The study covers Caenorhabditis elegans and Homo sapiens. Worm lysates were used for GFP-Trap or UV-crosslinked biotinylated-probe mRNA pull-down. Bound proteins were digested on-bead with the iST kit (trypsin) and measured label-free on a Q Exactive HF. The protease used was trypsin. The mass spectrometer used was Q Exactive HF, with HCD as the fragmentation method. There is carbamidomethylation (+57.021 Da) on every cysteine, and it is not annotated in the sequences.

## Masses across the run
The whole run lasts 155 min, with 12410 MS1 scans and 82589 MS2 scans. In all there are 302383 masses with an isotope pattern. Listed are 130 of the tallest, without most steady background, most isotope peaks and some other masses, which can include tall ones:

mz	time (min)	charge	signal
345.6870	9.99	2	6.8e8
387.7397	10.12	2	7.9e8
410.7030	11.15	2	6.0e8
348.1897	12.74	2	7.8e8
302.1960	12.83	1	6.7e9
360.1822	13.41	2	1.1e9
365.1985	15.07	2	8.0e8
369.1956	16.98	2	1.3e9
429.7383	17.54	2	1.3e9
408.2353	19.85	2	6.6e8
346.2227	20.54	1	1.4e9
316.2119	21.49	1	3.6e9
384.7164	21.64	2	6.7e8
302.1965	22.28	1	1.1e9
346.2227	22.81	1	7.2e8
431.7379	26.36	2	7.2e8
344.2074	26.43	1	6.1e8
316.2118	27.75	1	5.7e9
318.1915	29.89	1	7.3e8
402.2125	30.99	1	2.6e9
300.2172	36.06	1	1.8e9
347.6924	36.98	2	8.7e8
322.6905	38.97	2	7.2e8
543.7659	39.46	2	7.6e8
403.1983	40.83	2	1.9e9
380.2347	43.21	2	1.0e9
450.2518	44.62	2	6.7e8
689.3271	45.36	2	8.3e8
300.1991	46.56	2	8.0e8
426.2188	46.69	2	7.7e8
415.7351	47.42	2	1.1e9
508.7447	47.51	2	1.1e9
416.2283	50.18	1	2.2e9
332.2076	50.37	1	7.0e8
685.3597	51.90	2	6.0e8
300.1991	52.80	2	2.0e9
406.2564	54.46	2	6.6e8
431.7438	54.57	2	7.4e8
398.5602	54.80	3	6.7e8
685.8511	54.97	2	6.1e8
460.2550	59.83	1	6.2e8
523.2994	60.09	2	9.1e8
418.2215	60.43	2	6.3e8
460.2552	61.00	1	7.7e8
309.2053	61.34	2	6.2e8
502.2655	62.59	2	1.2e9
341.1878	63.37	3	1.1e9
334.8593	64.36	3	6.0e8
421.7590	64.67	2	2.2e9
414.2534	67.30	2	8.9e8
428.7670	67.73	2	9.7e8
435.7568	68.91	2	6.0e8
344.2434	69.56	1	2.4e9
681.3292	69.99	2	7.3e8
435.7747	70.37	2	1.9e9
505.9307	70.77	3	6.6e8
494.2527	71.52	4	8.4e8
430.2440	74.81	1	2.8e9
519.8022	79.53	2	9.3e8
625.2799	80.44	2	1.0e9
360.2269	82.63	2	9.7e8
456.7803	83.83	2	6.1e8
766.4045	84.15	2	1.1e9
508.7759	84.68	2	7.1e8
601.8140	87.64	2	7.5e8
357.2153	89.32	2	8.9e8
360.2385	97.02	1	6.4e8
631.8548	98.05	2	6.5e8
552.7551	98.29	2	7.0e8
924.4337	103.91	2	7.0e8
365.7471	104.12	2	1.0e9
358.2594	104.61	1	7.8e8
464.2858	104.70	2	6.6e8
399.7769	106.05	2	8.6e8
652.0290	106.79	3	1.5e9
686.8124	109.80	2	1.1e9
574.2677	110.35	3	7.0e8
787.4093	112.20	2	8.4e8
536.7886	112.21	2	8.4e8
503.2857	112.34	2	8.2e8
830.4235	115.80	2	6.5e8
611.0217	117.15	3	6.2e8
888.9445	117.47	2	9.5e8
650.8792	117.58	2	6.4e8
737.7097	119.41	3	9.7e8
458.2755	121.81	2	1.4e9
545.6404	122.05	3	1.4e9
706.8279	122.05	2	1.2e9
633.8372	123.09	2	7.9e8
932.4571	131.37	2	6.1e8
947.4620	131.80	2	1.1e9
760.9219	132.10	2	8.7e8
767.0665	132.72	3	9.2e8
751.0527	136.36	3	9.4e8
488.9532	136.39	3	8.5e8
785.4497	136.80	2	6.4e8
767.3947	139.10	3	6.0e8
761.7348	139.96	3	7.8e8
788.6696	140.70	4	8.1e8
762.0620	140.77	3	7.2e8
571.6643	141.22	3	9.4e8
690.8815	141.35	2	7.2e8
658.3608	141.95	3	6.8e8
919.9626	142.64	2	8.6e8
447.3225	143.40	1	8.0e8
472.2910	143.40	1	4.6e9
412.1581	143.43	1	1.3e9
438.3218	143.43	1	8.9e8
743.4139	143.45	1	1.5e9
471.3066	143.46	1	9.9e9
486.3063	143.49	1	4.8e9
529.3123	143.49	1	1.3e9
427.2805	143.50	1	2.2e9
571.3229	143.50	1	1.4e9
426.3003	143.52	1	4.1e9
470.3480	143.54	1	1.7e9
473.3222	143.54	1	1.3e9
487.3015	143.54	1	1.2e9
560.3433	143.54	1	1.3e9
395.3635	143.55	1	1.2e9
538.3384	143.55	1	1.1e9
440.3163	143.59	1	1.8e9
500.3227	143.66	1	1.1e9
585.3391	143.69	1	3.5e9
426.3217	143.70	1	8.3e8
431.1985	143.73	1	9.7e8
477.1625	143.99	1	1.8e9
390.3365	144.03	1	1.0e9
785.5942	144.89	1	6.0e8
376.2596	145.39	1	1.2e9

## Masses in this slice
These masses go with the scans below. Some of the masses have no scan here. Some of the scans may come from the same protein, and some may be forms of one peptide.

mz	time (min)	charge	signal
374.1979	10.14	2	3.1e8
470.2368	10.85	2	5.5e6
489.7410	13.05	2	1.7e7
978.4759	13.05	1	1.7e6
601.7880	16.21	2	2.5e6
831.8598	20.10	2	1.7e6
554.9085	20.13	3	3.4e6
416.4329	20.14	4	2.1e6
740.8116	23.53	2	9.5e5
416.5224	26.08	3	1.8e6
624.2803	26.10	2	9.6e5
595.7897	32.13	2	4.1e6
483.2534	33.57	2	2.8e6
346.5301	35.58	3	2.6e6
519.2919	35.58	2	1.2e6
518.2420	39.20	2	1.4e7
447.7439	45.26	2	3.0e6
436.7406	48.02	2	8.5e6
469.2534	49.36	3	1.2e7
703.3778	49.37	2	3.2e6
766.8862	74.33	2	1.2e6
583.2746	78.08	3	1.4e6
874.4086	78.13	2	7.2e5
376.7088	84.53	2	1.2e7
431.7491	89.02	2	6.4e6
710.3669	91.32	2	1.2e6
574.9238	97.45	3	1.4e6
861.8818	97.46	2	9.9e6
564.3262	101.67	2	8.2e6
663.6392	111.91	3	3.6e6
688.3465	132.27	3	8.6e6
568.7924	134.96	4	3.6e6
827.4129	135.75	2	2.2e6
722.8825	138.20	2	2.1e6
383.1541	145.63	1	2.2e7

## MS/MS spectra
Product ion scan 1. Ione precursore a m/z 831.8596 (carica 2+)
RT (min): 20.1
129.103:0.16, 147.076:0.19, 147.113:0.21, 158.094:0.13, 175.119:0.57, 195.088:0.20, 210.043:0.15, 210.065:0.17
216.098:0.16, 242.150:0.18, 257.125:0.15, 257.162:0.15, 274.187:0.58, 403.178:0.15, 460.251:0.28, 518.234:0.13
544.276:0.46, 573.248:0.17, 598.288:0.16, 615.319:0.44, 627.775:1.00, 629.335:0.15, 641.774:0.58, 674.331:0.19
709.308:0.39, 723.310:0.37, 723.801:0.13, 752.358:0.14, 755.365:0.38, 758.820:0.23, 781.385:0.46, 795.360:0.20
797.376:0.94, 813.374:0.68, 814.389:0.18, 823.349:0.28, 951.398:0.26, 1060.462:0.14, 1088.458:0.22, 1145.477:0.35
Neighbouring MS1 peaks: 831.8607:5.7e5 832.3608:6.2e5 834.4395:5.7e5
Leading candidate: MRDQYEQHGHYAQ - 99%
Assigned peaks: 147.08 [y_1], 403.18 [b_3], 518.23 [y_4], 573.25 [b_9++], 641.77 [b_10++], 723.31 [b_11++], 758.82 [b_12++], 823.35 [b_6], 951.40 [b_7], 1060.46 [a_8], 1088.46 [b_8], 1145.48 [b_9]

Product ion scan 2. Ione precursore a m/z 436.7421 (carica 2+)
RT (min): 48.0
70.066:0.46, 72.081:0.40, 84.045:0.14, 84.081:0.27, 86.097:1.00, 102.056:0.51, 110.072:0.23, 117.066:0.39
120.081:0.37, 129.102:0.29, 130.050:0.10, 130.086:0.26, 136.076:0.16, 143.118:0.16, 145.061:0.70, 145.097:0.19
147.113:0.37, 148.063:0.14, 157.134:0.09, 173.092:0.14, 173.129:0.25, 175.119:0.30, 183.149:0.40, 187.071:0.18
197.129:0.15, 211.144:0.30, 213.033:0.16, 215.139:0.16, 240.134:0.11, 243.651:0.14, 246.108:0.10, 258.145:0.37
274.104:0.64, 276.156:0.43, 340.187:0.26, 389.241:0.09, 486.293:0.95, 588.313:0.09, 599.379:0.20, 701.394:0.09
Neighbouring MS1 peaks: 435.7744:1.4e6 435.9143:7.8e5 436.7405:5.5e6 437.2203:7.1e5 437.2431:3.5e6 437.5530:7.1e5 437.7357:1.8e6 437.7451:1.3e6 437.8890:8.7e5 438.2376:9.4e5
Leading candidate: SGEIPIEK - 99%
Assigned peaks: 70.07 [imm P], 84.05 [imm E-H2O], 84.08 [imm K-NH3], 86.10 [imm L/I], 102.06 [imm E], 117.07 [a_2], 129.10 [y_1-H2O], 130.09 [y_1-NH3], 145.06 [b_2], 147.11 [y_1], 183.15 [internal-IP-CO], 187.07 [internal-GE], 211.14 [internal-IP], 243.65 [y_4++], 246.11 [a_3], 258.15 [y_2-H2O], 274.10 [b_3], 276.16 [y_2], 340.19 [internal-EIP], 389.24 [y_3], 486.29 [y_4], 599.38 [y_5]

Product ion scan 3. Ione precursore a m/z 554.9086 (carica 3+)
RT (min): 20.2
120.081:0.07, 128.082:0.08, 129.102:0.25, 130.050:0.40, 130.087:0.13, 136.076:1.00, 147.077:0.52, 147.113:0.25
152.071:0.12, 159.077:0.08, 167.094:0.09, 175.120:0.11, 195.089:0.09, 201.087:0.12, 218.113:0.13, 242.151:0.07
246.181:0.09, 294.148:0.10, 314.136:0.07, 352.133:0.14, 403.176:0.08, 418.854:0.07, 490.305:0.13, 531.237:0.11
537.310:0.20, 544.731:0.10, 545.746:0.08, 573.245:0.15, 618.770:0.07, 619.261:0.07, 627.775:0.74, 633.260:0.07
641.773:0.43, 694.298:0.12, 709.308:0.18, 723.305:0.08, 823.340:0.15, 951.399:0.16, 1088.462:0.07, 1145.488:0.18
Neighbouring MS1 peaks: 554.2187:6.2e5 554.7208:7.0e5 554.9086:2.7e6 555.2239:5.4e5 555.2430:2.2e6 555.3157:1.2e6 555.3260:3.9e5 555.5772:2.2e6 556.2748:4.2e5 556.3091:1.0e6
Same neutral mass as scan 1, in a different charge state and at about the same time. Shared peaks include scan 1's b_6, b_7, b_8, b_9, b_9++, b_10++, b_11++ and y_1.
Leading candidate: MRDQYEQHGHYAQ - 99%
Assigned peaks: 130.05 [y_1-NH3], 136.08 [imm Y], 147.08 [y_1], 167.09 [internal-HG-CO], 195.09 [internal-HG], 201.09 [y_2-NH3], 218.11 [y_2], 403.18 [b_3], 531.24 [b_4], 544.73 [b_8++], 573.25 [b_9++], 633.26 [b_10-NH3++], 641.77 [b_10++], 694.30 [b_5], 723.31 [b_11++], 823.34 [b_6], 951.40 [b_7], 1088.46 [b_8], 1145.49 [b_9]

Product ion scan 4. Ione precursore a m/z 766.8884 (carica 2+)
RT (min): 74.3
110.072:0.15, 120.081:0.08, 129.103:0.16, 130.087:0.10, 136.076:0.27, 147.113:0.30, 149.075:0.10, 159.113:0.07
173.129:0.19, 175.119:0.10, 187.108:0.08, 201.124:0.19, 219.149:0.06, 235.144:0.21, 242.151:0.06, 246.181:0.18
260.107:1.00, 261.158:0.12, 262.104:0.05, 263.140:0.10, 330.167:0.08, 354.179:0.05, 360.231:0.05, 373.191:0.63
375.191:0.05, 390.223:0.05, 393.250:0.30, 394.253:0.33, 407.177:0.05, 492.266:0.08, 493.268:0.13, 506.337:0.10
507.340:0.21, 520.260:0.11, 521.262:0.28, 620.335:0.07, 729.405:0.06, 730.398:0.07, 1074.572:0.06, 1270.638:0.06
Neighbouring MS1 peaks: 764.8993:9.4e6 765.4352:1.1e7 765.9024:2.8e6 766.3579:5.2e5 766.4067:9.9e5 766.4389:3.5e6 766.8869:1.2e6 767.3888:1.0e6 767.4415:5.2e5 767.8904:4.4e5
Leading candidate: VYADDTQLTEHLK - 60%; alternatively none of these - 40%
Assigned peaks: 110.07 [imm H], 129.10 [y_1-H2O], 130.09 [y_1-NH3], 136.08 [imm Y], 147.11 [y_1], 235.14 [a_2], 263.14 [b_2], 1270.64 [y_11]

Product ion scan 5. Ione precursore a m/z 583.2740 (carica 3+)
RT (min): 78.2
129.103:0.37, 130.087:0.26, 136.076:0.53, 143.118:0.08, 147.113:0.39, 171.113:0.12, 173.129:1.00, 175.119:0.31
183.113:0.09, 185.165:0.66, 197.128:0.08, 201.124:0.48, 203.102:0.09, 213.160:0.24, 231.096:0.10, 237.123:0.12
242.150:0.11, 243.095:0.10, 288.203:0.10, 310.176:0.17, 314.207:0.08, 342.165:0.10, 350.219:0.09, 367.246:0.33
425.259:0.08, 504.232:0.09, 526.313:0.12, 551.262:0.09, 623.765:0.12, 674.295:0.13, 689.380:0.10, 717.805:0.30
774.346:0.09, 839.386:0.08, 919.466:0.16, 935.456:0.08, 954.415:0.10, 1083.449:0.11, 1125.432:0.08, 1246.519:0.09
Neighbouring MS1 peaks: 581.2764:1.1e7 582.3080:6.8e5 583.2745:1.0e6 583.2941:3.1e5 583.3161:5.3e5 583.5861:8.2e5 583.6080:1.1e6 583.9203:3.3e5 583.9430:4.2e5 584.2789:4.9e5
Leading candidate: SLISTYEDDREEYK - 99%
Assigned peaks: 129.10 [y_1-H2O], 130.09 [y_1-NH3], 136.08 [imm Y], 147.11 [y_1], 173.13 [a_2], 183.11 [b_2-H2O], 201.12 [b_2], 310.18 [y_2], 314.21 [b_3], 623.77 [y_9++], 674.30 [y_10++], 717.81 [y_11++], 774.35 [y_12++], 839.39 [y_6], 954.42 [y_7], 1083.45 [y_8], 1246.52 [y_9]

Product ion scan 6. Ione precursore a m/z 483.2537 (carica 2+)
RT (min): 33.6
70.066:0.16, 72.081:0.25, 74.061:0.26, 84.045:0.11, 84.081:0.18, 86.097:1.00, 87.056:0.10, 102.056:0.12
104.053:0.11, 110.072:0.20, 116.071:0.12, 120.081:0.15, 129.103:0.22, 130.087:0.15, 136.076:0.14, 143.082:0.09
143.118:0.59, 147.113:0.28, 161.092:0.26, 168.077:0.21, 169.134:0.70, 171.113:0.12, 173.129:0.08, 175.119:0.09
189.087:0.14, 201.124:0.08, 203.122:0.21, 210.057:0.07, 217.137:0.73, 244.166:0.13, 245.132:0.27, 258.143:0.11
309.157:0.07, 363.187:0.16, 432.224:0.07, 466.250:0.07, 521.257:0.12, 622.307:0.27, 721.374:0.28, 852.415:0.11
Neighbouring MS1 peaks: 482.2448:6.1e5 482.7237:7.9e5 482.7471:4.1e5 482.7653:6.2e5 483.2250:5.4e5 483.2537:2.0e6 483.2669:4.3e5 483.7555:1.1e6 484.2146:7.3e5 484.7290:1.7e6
Leading candidate: IMVTGTSEK - 99%
Assigned peaks: 72.08 [imm V], 74.06 [imm T], 84.05 [imm E-H2O], 84.08 [imm K-NH3], 86.10 [imm L/I], 102.06 [imm E], 104.05 [imm M], 129.10 [y_1-H2O], 130.09 [y_1-NH3], 147.11 [y_1], 161.09 [internal-TS-CO], 173.13 [internal-VT-CO], 189.09 [internal-TS], 201.12 [internal-VT], 217.14 [a_2], 245.13 [b_2], 258.14 [y_2-H2O], 363.19 [y_3], 521.26 [y_5], 622.31 [y_6], 721.37 [y_7], 852.42 [y_8]

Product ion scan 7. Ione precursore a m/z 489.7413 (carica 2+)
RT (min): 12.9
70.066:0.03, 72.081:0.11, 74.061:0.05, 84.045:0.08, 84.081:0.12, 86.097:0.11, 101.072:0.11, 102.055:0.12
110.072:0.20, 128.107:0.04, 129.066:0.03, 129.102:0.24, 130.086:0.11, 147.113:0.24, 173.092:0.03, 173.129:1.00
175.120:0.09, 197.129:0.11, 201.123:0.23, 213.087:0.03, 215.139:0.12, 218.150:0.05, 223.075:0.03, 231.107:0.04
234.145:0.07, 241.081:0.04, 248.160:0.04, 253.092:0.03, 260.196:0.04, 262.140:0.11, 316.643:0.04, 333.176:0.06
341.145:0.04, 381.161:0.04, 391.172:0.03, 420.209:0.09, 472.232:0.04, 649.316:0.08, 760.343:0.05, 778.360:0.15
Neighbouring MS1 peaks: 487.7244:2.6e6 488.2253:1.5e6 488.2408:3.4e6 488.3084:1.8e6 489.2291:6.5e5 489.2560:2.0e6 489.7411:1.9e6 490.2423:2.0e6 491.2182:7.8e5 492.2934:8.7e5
Leading candidate: TVEGTASADK - 99%
Assigned peaks: 72.08 [imm V], 74.06 [a_1], 84.05 [imm E-H2O], 84.08 [imm K-NH3], 102.06 [imm E], 129.10 [y_1-H2O], 130.09 [y_1-NH3], 147.11 [y_1], 173.09 [internal-TA], 173.13 [a_2], 201.12 [b_2], 262.14 [y_2], 333.18 [y_3], 420.21 [y_4], 649.32 [y_7], 760.34 [y_8-H2O], 778.36 [y_8]

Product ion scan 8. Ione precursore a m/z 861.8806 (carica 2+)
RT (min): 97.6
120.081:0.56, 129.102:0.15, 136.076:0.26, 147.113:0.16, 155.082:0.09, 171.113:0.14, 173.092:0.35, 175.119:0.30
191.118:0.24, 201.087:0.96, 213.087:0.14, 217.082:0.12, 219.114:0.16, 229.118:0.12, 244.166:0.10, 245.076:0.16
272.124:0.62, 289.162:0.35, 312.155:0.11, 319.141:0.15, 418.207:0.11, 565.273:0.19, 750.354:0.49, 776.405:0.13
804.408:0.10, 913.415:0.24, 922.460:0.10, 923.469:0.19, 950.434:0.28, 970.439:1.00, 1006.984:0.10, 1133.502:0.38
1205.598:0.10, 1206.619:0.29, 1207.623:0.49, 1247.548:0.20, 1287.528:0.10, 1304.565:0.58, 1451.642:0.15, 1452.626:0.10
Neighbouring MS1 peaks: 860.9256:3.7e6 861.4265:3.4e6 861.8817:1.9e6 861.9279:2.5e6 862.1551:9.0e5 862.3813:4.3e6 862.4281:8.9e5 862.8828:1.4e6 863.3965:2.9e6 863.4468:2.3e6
Leading candidate: AEAFGNYGYGQFENR - 99%
Assigned peaks: 120.08 [imm F], 136.08 [imm Y], 173.09 [a_2], 175.12 [y_1], 191.12 [internal-AF-CO], 201.09 [b_2], 219.11 [internal-AF], 272.12 [b_3], 289.16 [y_2], 319.14 [internal-FGN], 418.21 [y_3], 565.27 [y_4], 750.35 [y_6], 913.42 [y_7], 970.44 [y_8], 1133.50 [y_9], 1247.55 [y_10], 1304.57 [y_11], 1451.64 [y_12]

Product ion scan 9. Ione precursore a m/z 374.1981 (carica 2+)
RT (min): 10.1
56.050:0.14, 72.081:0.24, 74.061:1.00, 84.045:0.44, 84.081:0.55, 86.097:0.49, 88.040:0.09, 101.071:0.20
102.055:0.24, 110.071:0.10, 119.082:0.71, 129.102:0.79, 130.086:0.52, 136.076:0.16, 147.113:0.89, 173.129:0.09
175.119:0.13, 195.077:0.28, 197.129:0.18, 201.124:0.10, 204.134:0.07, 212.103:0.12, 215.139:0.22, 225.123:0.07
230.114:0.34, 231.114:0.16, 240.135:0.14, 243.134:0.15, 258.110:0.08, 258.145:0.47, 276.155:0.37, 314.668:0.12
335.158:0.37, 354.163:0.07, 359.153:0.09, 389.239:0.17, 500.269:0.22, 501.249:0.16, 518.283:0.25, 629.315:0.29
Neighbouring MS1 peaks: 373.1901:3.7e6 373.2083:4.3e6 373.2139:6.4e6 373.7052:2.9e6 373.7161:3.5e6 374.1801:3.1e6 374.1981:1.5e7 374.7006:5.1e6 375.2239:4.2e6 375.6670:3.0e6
Leading candidate: SAAELEK - 65%; alternatively SAAEELK - 15%; alternatively SAAIEEK - 10%
More than one peptide fits the precursor and some of the fragments.
Assigned peaks (first sequence): 84.05 [imm E-H2O], 84.08 [imm K-NH3], 86.10 [imm L/I], 102.06 [imm E], 129.10 [y_1-H2O], 130.09 [y_1-NH3], 147.11 [y_1], 212.10 [b_3-H2O], 230.11 [b_3], 258.15 [y_2-H2O], 276.16 [y_2], 359.15 [b_4], 389.24 [y_3], 500.27 [y_4-H2O], 518.28 [y_4]

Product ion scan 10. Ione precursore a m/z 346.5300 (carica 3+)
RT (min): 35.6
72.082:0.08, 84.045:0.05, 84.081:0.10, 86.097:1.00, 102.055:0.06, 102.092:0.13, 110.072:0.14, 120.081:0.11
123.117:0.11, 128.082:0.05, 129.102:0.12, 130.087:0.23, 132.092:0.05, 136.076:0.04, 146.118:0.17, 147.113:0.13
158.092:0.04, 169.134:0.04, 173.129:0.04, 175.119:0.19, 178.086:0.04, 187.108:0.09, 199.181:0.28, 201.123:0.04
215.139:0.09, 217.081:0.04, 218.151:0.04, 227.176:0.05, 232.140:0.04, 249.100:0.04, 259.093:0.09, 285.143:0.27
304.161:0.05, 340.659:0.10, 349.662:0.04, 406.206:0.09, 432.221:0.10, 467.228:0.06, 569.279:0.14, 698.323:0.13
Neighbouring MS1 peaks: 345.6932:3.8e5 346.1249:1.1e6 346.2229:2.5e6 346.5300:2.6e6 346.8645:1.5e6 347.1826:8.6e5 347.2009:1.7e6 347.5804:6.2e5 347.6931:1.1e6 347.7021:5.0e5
Leading candidate: LLLEHQER - 99%
Assigned peaks: 84.05 [imm E-H2O], 86.10 [imm L/I], 102.06 [imm E], 110.07 [imm H], 158.09 [y_1-NH3], 175.12 [y_1], 199.18 [a_2], 227.18 [b_2], 285.14 [y_4++], 304.16 [y_2], 340.66 [y_5-H2O++], 349.66 [y_5++], 406.21 [y_6++], 432.22 [y_3], 569.28 [y_4], 698.32 [y_5]

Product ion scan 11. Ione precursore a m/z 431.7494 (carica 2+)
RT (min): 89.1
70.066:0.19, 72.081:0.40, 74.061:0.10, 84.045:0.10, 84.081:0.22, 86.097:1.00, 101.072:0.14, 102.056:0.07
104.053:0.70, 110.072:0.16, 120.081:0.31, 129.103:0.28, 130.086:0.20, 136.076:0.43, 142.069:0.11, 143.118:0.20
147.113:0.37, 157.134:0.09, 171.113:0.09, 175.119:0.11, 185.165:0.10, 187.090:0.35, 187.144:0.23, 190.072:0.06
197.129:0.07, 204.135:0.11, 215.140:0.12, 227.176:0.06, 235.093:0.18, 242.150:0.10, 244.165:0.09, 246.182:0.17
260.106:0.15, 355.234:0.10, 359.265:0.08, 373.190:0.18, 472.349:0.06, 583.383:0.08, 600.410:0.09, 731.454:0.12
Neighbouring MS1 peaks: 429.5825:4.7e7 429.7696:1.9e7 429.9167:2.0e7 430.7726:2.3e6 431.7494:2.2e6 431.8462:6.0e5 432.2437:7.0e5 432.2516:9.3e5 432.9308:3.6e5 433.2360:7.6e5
Leading candidate: MMQLIVK - 99%
Assigned peaks: 72.08 [imm V], 84.05 [imm Q-NH3], 84.08 [imm K-NH3], 86.10 [imm L/I], 101.07 [imm Q], 104.05 [imm M], 129.10 [y_1-H2O], 130.09 [y_1-NH3], 147.11 [y_1], 227.18 [internal-LI], 235.09 [a_2], 242.15 [internal-QL], 246.18 [y_2], 260.11 [internal-MQ], 355.23 [internal-QLI], 359.27 [y_3], 373.19 [internal-MQL], 472.35 [y_4], 583.38 [y_5-NH3], 600.41 [y_5], 731.45 [y_6]

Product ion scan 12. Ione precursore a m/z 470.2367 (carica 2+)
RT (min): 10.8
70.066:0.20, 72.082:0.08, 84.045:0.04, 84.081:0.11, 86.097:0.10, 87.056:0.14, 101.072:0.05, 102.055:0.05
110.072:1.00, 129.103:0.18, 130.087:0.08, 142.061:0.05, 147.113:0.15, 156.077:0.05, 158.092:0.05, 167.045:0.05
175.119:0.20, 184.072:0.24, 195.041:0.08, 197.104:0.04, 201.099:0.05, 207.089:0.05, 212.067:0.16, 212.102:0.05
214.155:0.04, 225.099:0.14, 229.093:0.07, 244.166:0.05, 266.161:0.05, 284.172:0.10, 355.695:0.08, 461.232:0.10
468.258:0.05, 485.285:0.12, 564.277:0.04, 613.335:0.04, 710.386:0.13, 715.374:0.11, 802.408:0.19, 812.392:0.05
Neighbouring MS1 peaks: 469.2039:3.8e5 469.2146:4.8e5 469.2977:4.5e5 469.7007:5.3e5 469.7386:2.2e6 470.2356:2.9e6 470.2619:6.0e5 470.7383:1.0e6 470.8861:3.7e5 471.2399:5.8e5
Leading candidate: HSTEPNVR - 99%
Assigned peaks: 70.07 [imm P], 72.08 [imm V], 84.05 [imm E-H2O], 87.06 [imm N], 102.06 [imm E], 110.07 [imm H], 158.09 [y_1-NH3], 175.12 [y_1], 197.10 [a_2], 207.09 [b_2-H2O], 212.10 [internal-PN], 225.10 [b_2], 461.23 [p-H2O++], 468.26 [y_4-NH3], 485.29 [y_4], 715.37 [y_6], 802.41 [y_7]

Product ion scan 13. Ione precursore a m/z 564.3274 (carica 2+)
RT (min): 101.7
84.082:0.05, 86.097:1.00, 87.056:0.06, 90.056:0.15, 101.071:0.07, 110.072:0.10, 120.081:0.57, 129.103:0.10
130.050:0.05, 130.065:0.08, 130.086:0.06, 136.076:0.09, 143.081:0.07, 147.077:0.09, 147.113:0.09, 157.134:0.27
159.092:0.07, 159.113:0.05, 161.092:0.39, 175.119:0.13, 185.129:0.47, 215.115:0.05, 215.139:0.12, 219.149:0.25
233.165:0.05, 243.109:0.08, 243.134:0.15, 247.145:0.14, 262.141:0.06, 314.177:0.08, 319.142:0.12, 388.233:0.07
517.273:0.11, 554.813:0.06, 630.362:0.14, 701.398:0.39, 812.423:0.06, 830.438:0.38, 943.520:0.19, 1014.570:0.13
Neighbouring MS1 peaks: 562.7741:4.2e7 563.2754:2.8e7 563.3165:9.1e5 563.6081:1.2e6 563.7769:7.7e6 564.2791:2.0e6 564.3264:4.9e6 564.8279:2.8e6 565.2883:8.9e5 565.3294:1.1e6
Leading candidate: IAIEAIENVR - 99%
Assigned peaks: 86.10 [imm L/I], 87.06 [imm N], 157.13 [a_2], 175.12 [y_1], 185.13 [b_2], 215.14 [internal-IE-CO], 243.13 [internal-IE], 388.23 [y_3], 517.27 [y_4], 630.36 [y_5], 701.40 [y_6], 812.42 [y_7-H2O], 830.44 [y_7], 943.52 [y_8], 1014.57 [y_9]

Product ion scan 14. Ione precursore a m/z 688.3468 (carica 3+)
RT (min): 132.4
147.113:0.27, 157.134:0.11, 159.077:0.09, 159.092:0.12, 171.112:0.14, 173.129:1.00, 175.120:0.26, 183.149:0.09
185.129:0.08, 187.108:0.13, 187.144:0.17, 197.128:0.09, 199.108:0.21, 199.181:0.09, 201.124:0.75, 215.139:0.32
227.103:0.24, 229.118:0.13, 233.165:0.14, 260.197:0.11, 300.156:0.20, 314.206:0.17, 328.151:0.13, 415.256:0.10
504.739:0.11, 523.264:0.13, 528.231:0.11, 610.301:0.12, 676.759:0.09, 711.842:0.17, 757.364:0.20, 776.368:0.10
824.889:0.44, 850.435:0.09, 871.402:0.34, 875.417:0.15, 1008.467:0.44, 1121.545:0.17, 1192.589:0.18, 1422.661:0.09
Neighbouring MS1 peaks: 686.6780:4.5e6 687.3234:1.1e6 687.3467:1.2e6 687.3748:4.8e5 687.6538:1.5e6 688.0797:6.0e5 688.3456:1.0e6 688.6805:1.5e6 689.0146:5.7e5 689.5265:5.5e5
Leading candidate: SLITPETEALHNFSSFNR - 99%
Assigned peaks: 157.13 [internal-AL-CO], 171.11 [internal-TP-CO], 173.13 [a_2], 175.12 [y_1], 185.13 [internal-AL], 187.14 [internal-IT-CO], 197.13 [internal-IT-H2O], 199.11 [internal-TP], 201.12 [b_2], 215.14 [internal-IT], 227.10 [internal-PE], 314.21 [b_3], 328.15 [internal-TPE], 415.26 [b_4], 504.74 [y_8++], 523.26 [y_4], 528.23 [internal-PETEA], 610.30 [y_5], 711.84 [y_12++], 757.36 [y_6], 776.37 [y_13++], 824.89 [y_14++], 871.40 [y_7], 875.42 [y_15++], 1008.47 [y_8], 1121.55 [y_9], 1192.59 [y_10]

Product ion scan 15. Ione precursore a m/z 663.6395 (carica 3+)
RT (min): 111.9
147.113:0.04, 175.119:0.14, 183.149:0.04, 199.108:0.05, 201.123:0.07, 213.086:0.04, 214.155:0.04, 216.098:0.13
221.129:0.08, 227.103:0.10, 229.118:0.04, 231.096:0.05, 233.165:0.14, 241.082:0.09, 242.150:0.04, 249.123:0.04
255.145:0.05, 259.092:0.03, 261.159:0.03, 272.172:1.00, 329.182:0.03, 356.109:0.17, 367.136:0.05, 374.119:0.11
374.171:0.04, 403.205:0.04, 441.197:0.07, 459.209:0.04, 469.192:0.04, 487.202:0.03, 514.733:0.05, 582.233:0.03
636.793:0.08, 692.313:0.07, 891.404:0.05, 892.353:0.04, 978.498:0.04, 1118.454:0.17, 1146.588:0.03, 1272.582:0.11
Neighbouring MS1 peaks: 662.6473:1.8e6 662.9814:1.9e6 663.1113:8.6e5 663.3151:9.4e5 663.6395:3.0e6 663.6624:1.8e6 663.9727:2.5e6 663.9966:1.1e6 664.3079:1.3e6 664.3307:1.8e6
Leading candidate: EEDLIPEFYSQHGGDPR - 90%
Assigned peaks: 175.12 [y_1], 199.11 [internal-PE-CO], 201.12 [internal-DL-CO], 213.09 [internal-DP], 216.10 [internal-SQ], 227.10 [internal-PE], 229.12 [internal-DL], 231.10 [a_2], 241.08 [b_2-H2O], 255.15 [y_2-NH3], 259.09 [b_2], 272.17 [y_2], 356.11 [b_3-H2O], 367.14 [internal-HGGD], 374.12 [b_3], 374.17 [internal-PEF], 459.21 [a_4], 469.19 [b_4-H2O], 487.20 [b_4]

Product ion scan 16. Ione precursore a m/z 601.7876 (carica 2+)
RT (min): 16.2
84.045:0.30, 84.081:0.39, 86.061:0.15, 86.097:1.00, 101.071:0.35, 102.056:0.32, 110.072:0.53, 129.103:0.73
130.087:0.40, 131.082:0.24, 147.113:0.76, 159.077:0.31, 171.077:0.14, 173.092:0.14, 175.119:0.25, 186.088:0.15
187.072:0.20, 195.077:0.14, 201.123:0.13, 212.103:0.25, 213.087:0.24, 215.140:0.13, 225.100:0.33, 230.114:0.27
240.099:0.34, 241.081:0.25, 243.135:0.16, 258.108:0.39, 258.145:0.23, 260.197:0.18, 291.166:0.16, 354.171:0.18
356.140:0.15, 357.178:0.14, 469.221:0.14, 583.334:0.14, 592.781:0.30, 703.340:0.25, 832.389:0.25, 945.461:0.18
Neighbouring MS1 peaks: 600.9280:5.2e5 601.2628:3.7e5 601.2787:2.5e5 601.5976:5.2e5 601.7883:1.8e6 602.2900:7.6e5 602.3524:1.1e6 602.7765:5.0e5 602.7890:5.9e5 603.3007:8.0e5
Leading candidate: QELEENNAQK - 90%
Assigned peaks: 84.05 [imm E-H2O], 84.08 [imm K-NH3], 86.10 [imm L/I], 101.07 [a_1], 102.06 [imm E], 129.10 [y_1-H2O], 130.09 [y_1-NH3], 147.11 [y_1], 186.09 [internal-NA], 215.14 [internal-EL-CO], 230.11 [a_2], 240.10 [b_2-H2O], 241.08 [b_2-NH3], 243.14 [internal-EL], 258.11 [b_2], 258.15 [y_2-NH3], 354.17 [b_3-NH3], 592.78 [p-H2O++], 703.34 [y_6], 832.39 [y_7], 945.46 [y_8]

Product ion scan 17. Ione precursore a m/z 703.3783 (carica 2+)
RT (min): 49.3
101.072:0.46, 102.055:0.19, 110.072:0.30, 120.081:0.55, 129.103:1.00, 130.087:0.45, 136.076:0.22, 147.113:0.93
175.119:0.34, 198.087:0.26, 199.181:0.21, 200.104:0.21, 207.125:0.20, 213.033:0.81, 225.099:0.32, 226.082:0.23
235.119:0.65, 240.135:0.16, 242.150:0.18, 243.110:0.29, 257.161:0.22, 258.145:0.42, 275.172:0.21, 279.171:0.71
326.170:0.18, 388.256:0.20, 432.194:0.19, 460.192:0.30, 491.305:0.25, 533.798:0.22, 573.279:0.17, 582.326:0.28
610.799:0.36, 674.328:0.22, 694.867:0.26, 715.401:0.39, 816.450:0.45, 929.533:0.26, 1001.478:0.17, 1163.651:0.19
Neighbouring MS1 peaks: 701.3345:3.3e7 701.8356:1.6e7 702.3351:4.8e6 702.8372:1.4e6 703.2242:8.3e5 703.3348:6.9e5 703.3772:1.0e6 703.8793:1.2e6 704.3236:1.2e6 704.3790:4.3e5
Leading candidate: QNPHITPTELQK - 99%
Assigned peaks: 101.07 [a_1], 102.06 [imm E], 110.07 [imm H], 129.10 [y_1-H2O], 130.09 [y_1-NH3], 147.11 [y_1], 207.13 [internal-PH-CO], 225.10 [b_2-H2O], 226.08 [b_2-NH3], 235.12 [internal-PH], 242.15 [internal-LQ], 243.11 [b_2], 257.16 [y_2-H2O], 258.15 [y_2-NH3], 275.17 [y_2], 388.26 [y_3], 460.19 [b_4-NH3], 533.80 [y_9++], 573.28 [b_5-NH3], 582.33 [y_10++], 674.33 [b_6-NH3], 694.87 [p-NH3++], 715.40 [y_6], 816.45 [y_7], 929.53 [y_8], 1001.48 [b_9-NH3], 1163.65 [y_10]

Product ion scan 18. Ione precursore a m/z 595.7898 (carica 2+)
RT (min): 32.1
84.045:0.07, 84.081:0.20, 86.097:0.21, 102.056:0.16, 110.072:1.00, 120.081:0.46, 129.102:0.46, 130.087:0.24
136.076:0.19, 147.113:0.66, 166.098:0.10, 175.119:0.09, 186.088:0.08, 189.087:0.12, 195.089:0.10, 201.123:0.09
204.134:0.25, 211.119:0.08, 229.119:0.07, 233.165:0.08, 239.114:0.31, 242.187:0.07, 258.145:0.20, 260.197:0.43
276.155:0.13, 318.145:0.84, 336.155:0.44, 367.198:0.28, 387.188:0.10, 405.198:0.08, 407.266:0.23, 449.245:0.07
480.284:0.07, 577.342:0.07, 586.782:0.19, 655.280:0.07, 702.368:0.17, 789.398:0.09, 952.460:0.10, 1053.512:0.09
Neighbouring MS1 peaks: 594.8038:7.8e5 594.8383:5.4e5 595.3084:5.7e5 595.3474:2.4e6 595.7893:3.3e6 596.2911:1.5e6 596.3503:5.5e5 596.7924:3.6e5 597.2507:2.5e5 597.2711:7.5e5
Leading candidate: HTYSPSIEEK - 99%
Assigned peaks: 84.05 [imm E-H2O], 84.08 [imm K-NH3], 86.10 [imm L/I], 102.06 [imm E], 110.07 [imm H], 129.10 [y_1-H2O], 130.09 [y_1-NH3], 136.08 [imm Y], 147.11 [y_1], 201.12 [internal-SI], 211.12 [a_2], 239.11 [b_2], 258.15 [y_2-H2O], 276.16 [y_2], 387.19 [y_3-H2O], 405.20 [y_3], 586.78 [p-H2O++], 655.28 [b_6-H2O], 702.37 [y_6], 789.40 [y_7], 952.46 [y_8], 1053.51 [y_9]

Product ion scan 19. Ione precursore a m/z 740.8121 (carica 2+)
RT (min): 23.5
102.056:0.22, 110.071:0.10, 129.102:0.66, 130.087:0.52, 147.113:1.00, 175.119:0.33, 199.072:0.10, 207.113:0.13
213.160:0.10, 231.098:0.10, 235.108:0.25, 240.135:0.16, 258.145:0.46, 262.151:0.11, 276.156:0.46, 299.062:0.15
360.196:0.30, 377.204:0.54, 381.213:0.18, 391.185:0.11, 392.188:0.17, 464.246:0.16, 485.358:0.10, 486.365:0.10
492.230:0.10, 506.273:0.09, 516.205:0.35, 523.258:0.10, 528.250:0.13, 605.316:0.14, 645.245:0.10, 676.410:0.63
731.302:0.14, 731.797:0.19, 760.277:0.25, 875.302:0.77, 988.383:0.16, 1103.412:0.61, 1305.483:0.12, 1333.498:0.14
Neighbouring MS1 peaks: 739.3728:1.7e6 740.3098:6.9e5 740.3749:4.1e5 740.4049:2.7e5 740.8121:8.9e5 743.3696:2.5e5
Leading candidate: RDEDEDDLDTEK as its M+1 isotope - 99%
Assigned peaks: 102.06 [imm E], 129.10 [y_1-H2O], 130.09 [y_1-NH3], 147.11 [y_1], 231.10 [internal-TE], 258.15 [y_2-H2O], 276.16 [y_2], 377.20 [y_3], 492.23 [y_4], 516.21 [b_4], 605.32 [y_5], 645.25 [b_5], 731.30 [p-H2O++], 731.80 [p-NH3++], 760.28 [b_6], 875.30 [b_7], 988.38 [b_8], 1103.41 [b_9], 1333.50 [b_11]

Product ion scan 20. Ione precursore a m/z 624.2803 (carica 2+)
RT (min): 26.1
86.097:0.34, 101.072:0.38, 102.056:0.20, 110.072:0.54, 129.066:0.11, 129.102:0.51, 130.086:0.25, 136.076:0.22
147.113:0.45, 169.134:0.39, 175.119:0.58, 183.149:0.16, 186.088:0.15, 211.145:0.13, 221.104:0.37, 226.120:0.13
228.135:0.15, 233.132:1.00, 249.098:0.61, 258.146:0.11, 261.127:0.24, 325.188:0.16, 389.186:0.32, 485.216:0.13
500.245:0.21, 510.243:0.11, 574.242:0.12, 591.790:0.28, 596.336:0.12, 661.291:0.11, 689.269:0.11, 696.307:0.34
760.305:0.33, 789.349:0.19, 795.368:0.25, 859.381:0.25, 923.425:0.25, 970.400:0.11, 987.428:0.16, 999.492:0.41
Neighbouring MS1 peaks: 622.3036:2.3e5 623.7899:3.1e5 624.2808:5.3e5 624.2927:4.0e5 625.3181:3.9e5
Leading candidate: M(ox)IQVADDM(ox)HR - 99%
Assigned peaks: 86.10 [imm L/I], 101.07 [imm Q], 110.07 [imm H], 175.12 [y_1], 228.14 [internal-QV], 233.13 [a_2], 261.13 [b_2], 325.19 [b_3-CH4SO], 389.19 [b_3], 485.22 [y_8-H2O++], 510.24 [y_4-CH4SO], 574.24 [y_4], 689.27 [y_5], 696.31 [y_6-CH4SO], 760.31 [y_6], 789.35 [b_7], 859.38 [y_7], 970.40 [y_8-NH3], 987.43 [y_8]

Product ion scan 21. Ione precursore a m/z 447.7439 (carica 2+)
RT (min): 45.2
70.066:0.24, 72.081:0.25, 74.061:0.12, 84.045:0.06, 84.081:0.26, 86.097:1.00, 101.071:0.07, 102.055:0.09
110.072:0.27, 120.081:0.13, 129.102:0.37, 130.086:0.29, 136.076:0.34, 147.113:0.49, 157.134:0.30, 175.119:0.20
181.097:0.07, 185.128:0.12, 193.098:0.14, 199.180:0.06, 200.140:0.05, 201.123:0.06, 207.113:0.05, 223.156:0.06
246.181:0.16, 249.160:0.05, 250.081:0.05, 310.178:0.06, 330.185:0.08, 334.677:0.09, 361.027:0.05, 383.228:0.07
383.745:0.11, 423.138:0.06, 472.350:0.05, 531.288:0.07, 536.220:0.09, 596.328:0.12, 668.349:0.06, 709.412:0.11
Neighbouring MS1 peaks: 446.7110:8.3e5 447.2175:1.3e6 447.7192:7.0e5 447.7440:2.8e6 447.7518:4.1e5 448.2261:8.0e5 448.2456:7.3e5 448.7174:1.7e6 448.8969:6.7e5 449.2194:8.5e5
Compared with scan 11, this peptide measures about 31.99 Da heavier. Shared peaks include scan 11's y_1, y_2 and y_4.
Leading candidate: M(ox)M(ox)QLIVK - 99%
Assigned peaks: 72.08 [imm V], 84.05 [imm Q-NH3], 84.08 [imm K-NH3], 86.10 [imm L/I], 101.07 [imm Q], 129.10 [y_1-H2O], 130.09 [y_1-NH3], 147.11 [y_1], 246.18 [y_2], 423.14 [b_3], 472.35 [y_4], 536.22 [b_4]

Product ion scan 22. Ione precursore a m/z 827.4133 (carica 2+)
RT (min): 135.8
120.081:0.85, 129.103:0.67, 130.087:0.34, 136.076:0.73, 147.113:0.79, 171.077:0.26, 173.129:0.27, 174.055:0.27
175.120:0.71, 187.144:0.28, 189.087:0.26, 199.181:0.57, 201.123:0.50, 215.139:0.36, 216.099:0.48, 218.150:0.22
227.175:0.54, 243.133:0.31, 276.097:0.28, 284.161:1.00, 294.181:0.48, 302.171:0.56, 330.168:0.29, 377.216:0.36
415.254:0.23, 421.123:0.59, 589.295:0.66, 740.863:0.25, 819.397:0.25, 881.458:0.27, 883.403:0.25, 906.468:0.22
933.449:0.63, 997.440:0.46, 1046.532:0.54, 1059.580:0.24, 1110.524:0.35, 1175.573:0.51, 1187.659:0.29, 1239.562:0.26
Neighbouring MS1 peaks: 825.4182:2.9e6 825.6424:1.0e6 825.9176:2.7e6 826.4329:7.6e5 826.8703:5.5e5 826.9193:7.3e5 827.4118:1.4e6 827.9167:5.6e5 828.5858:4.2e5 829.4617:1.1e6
Leading candidate: STLLEINFM(ox)PDTTR - 99%
Assigned peaks: 120.08 [imm F], 171.08 [b_2-H2O], 175.12 [y_1], 189.09 [b_2], 284.16 [b_3-H2O], 302.17 [b_3], 377.22 [y_3], 415.25 [b_4], 589.30 [y_5], 819.40 [y_7-CH4SO], 883.40 [y_7], 933.45 [y_8-CH4SO], 997.44 [y_8], 1046.53 [y_9-CH4SO], 1110.52 [y_9], 1175.57 [y_10-CH4SO], 1239.56 [y_10]

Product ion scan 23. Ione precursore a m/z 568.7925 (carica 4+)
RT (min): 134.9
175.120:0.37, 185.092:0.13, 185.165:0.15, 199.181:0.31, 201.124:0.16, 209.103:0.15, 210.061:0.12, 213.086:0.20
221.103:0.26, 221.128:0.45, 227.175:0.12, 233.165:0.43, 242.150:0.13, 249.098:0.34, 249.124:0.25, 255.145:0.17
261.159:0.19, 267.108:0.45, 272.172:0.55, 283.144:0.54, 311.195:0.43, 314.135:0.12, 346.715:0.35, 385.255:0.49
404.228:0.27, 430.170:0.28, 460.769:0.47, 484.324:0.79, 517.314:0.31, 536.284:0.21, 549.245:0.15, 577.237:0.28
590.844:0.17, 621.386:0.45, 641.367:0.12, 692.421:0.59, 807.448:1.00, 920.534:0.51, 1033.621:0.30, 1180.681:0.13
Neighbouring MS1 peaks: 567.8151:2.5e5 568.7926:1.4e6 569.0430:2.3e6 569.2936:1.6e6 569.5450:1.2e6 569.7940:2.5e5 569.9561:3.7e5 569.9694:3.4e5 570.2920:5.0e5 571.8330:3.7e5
Leading candidate: FYEHPDTTTFLIDAHVIPR - 99%
Assigned peaks: 175.12 [y_1], 185.09 [internal-PD-CO], 199.18 [internal-LI-CO], 209.10 [internal-AH], 213.09 [internal-PD], 221.13 [internal-TF-CO], 227.18 [internal-LI], 233.17 [internal-FL-CO], 249.10 [internal-EH-H2O], 249.12 [internal-TF], 255.15 [y_2-NH3], 261.16 [internal-FL], 267.11 [internal-EH], 272.17 [y_2], 283.14 [a_2], 311.20 [y_5++], 314.14 [internal-PDT], 346.72 [y_6++], 385.26 [y_3], 404.23 [y_7++], 430.17 [internal-YEH], 460.77 [y_8++], 484.32 [y_4], 517.31 [y_9++], 549.25 [a_4], 577.24 [b_4], 590.84 [y_10++], 621.39 [y_5], 641.37 [y_11++], 692.42 [y_6], 807.45 [y_7], 920.53 [y_8], 1033.62 [y_9], 1180.68 [y_10]

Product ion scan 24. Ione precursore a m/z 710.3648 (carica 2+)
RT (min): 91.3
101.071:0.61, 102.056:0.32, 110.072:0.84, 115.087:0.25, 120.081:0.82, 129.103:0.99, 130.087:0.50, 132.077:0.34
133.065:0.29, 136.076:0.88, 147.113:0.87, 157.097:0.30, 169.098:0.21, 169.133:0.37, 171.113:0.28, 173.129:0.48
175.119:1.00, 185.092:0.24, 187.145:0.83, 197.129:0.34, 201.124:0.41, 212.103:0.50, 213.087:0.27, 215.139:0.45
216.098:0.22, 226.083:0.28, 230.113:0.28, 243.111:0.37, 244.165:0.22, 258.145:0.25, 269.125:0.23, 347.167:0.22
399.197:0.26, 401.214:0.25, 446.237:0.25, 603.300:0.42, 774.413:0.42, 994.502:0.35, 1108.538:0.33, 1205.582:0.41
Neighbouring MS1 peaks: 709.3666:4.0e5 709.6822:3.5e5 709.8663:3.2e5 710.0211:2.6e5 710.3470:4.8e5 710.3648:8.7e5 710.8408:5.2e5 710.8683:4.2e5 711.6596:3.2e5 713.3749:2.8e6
Leading candidate: TLPNGYNTLVGDR - 99%
Assigned peaks: 136.08 [imm Y], 175.12 [y_1], 187.15 [a_2], 197.13 [b_2-H2O], 215.14 [b_2], 269.13 [internal-PNG], 347.17 [y_3], 446.24 [y_4], 603.30 [y_11++], 774.41 [y_7], 994.50 [y_9], 1108.54 [y_10], 1205.58 [y_11]

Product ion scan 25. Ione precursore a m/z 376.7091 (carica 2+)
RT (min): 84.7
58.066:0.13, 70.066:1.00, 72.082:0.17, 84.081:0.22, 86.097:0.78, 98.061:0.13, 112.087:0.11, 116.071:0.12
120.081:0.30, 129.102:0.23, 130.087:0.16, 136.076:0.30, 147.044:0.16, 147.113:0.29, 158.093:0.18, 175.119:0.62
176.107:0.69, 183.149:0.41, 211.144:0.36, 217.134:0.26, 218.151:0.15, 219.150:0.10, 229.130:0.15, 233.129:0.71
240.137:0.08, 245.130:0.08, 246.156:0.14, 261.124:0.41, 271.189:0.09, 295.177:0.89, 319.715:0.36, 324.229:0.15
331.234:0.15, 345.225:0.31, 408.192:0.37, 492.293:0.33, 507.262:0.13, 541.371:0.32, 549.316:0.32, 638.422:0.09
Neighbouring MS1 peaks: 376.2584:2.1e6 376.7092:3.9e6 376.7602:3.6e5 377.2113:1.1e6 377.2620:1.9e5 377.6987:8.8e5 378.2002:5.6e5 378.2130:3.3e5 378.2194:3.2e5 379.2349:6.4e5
Leading candidate: no confident match

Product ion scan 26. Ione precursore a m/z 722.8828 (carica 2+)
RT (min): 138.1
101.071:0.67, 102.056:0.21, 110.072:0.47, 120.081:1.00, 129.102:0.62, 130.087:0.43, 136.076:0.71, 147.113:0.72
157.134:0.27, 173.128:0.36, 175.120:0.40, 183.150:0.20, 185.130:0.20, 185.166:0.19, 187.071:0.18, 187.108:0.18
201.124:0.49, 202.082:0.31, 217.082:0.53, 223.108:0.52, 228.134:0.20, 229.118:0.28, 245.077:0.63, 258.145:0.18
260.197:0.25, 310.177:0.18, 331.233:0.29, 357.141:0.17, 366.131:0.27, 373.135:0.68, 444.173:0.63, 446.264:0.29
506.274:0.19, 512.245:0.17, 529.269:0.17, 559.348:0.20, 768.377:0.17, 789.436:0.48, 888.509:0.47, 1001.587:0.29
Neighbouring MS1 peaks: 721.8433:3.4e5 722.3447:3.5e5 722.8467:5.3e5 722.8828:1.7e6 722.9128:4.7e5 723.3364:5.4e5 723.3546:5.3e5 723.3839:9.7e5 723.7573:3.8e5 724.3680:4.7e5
Leading candidate: DEQALVTEIDALK - 99%
Assigned peaks: 101.07 [imm Q], 102.06 [imm E], 129.10 [y_1-H2O], 130.09 [y_1-NH3], 147.11 [y_1], 217.08 [a_2], 245.08 [b_2], 260.20 [y_2], 331.23 [y_3], 373.14 [b_3], 444.17 [b_4], 446.26 [y_4], 559.35 [y_5], 789.44 [y_7], 888.51 [y_8], 1001.59 [y_9]

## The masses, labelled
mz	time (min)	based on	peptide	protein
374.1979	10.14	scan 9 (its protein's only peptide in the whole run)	SAAELEK (uncertain)	MPHOSPH8, if the peptide is right (rests on one peptide)
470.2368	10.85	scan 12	HSTEPNVR	ttll-12
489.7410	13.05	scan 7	TVEGTASADK	ncx-2
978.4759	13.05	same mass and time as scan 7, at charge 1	TVEGTASADK	ncx-2
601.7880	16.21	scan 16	QELEENNAQK	pgp-1
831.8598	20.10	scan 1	MRDQYEQHGHYAQ	ndub-5
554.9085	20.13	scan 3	MRDQYEQHGHYAQ	ndub-5
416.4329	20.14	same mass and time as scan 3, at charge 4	MRDQYEQHGHYAQ	ndub-5
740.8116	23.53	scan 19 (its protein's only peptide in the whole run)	RDEDEDDLDTEK as its M+1 isotope	rbpl-1 (rests on one peptide)
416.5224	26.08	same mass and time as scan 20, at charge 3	M(ox)IQVADDM(ox)HR	US6 (Q9GYP5)
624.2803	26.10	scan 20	M(ox)IQVADDM(ox)HR	US6 (Q9GYP5)
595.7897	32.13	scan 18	HTYSPSIEEK	US6 (Q9GYP5)
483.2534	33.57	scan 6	IMVTGTSEK	crn-2
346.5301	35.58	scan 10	LLLEHQER	Lebercilin domain-containing protein (Q19580)
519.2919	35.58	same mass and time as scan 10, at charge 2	LLLEHQER	Lebercilin domain-containing protein (Q19580)
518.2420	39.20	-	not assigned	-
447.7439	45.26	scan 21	M(ox)M(ox)QLIVK	hrpu-2
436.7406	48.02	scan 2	SGEIPIEK	crn-2
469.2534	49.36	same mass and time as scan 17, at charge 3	QNPHITPTELQK	ncx-2
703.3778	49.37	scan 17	QNPHITPTELQK	ncx-2
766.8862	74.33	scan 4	VYADDTQLTEHLK (uncertain)	ttll-12, if the peptide is right
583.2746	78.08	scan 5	SLISTYEDDREEYK	Lebercilin domain-containing protein (Q19580)
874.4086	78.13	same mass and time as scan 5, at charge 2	SLISTYEDDREEYK	Lebercilin domain-containing protein (Q19580)
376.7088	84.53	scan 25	not assigned	-
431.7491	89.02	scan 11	MMQLIVK	hrpu-2
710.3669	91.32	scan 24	TLPNGYNTLVGDR	pgp-1
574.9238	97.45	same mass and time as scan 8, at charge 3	AEAFGNYGYGQFENR	hrpu-2
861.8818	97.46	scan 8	AEAFGNYGYGQFENR	hrpu-2
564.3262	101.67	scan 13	IAIEAIENVR	pgp-1
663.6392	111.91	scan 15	EEDLIPEFYSQHGGDPR	hrpu-2
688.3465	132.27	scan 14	SLITPETEALHNFSSFNR	crn-2
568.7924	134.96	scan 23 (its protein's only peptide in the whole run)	FYEHPDTTTFLIDAHVIPR	ari-1.1 (rests on one peptide)
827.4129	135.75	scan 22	STLLEINFM(ox)PDTTR	ttll-12
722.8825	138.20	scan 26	DEQALVTEIDALK	Lebercilin domain-containing protein (Q19580)
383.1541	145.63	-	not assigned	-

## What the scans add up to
- Scans 2, 6 and 14: 3 peptides of Deoxyribonuclease TATDN1 (crn-2, G5EG18). These scans cover residues 37-45, 198-205 and 230-247 of its 286 residues.
- Scans 5, 10 and 26: 3 peptides of Lebercilin domain-containing protein (CELE_F18H3.4, Q19580). These scans cover residues 112-119, 128-140 and 214-227 of its 459 residues.
- Scans 7 and 17: 2 peptides of Calx-beta domain-containing protein (ncx-2, H2KYP2). These scans cover residues 296-307 and 533-542 of its 975 residues.
- Scans 8, 11, 15 and 21: 3 peptides of RRM domain-containing protein (hrpu-2, G4SPY1). These scans cover residues 31-47, 369-375 and 619-633 of its 676 residues.
- Scans 12 and 22: 2 peptides of Tubulin--tyrosine ligase-like protein 12 (ttll-12, Q09512). These scans cover residues 216-223 and 620-633 of its 662 residues. Scan 4 may belong here too.
- Scans 13, 16 and 24: 3 peptides of Multidrug resistance protein pgp-1 (pgp-1, P34712). These scans cover residues 539-551, 728-737 and 937-946 of its 1321 residues.
- Scans 18 and 20: 2 peptides of US6 (CELE_F46C8.3, Q9GYP5). These scans cover residues 33-42 and 117-126 of its 201 residues.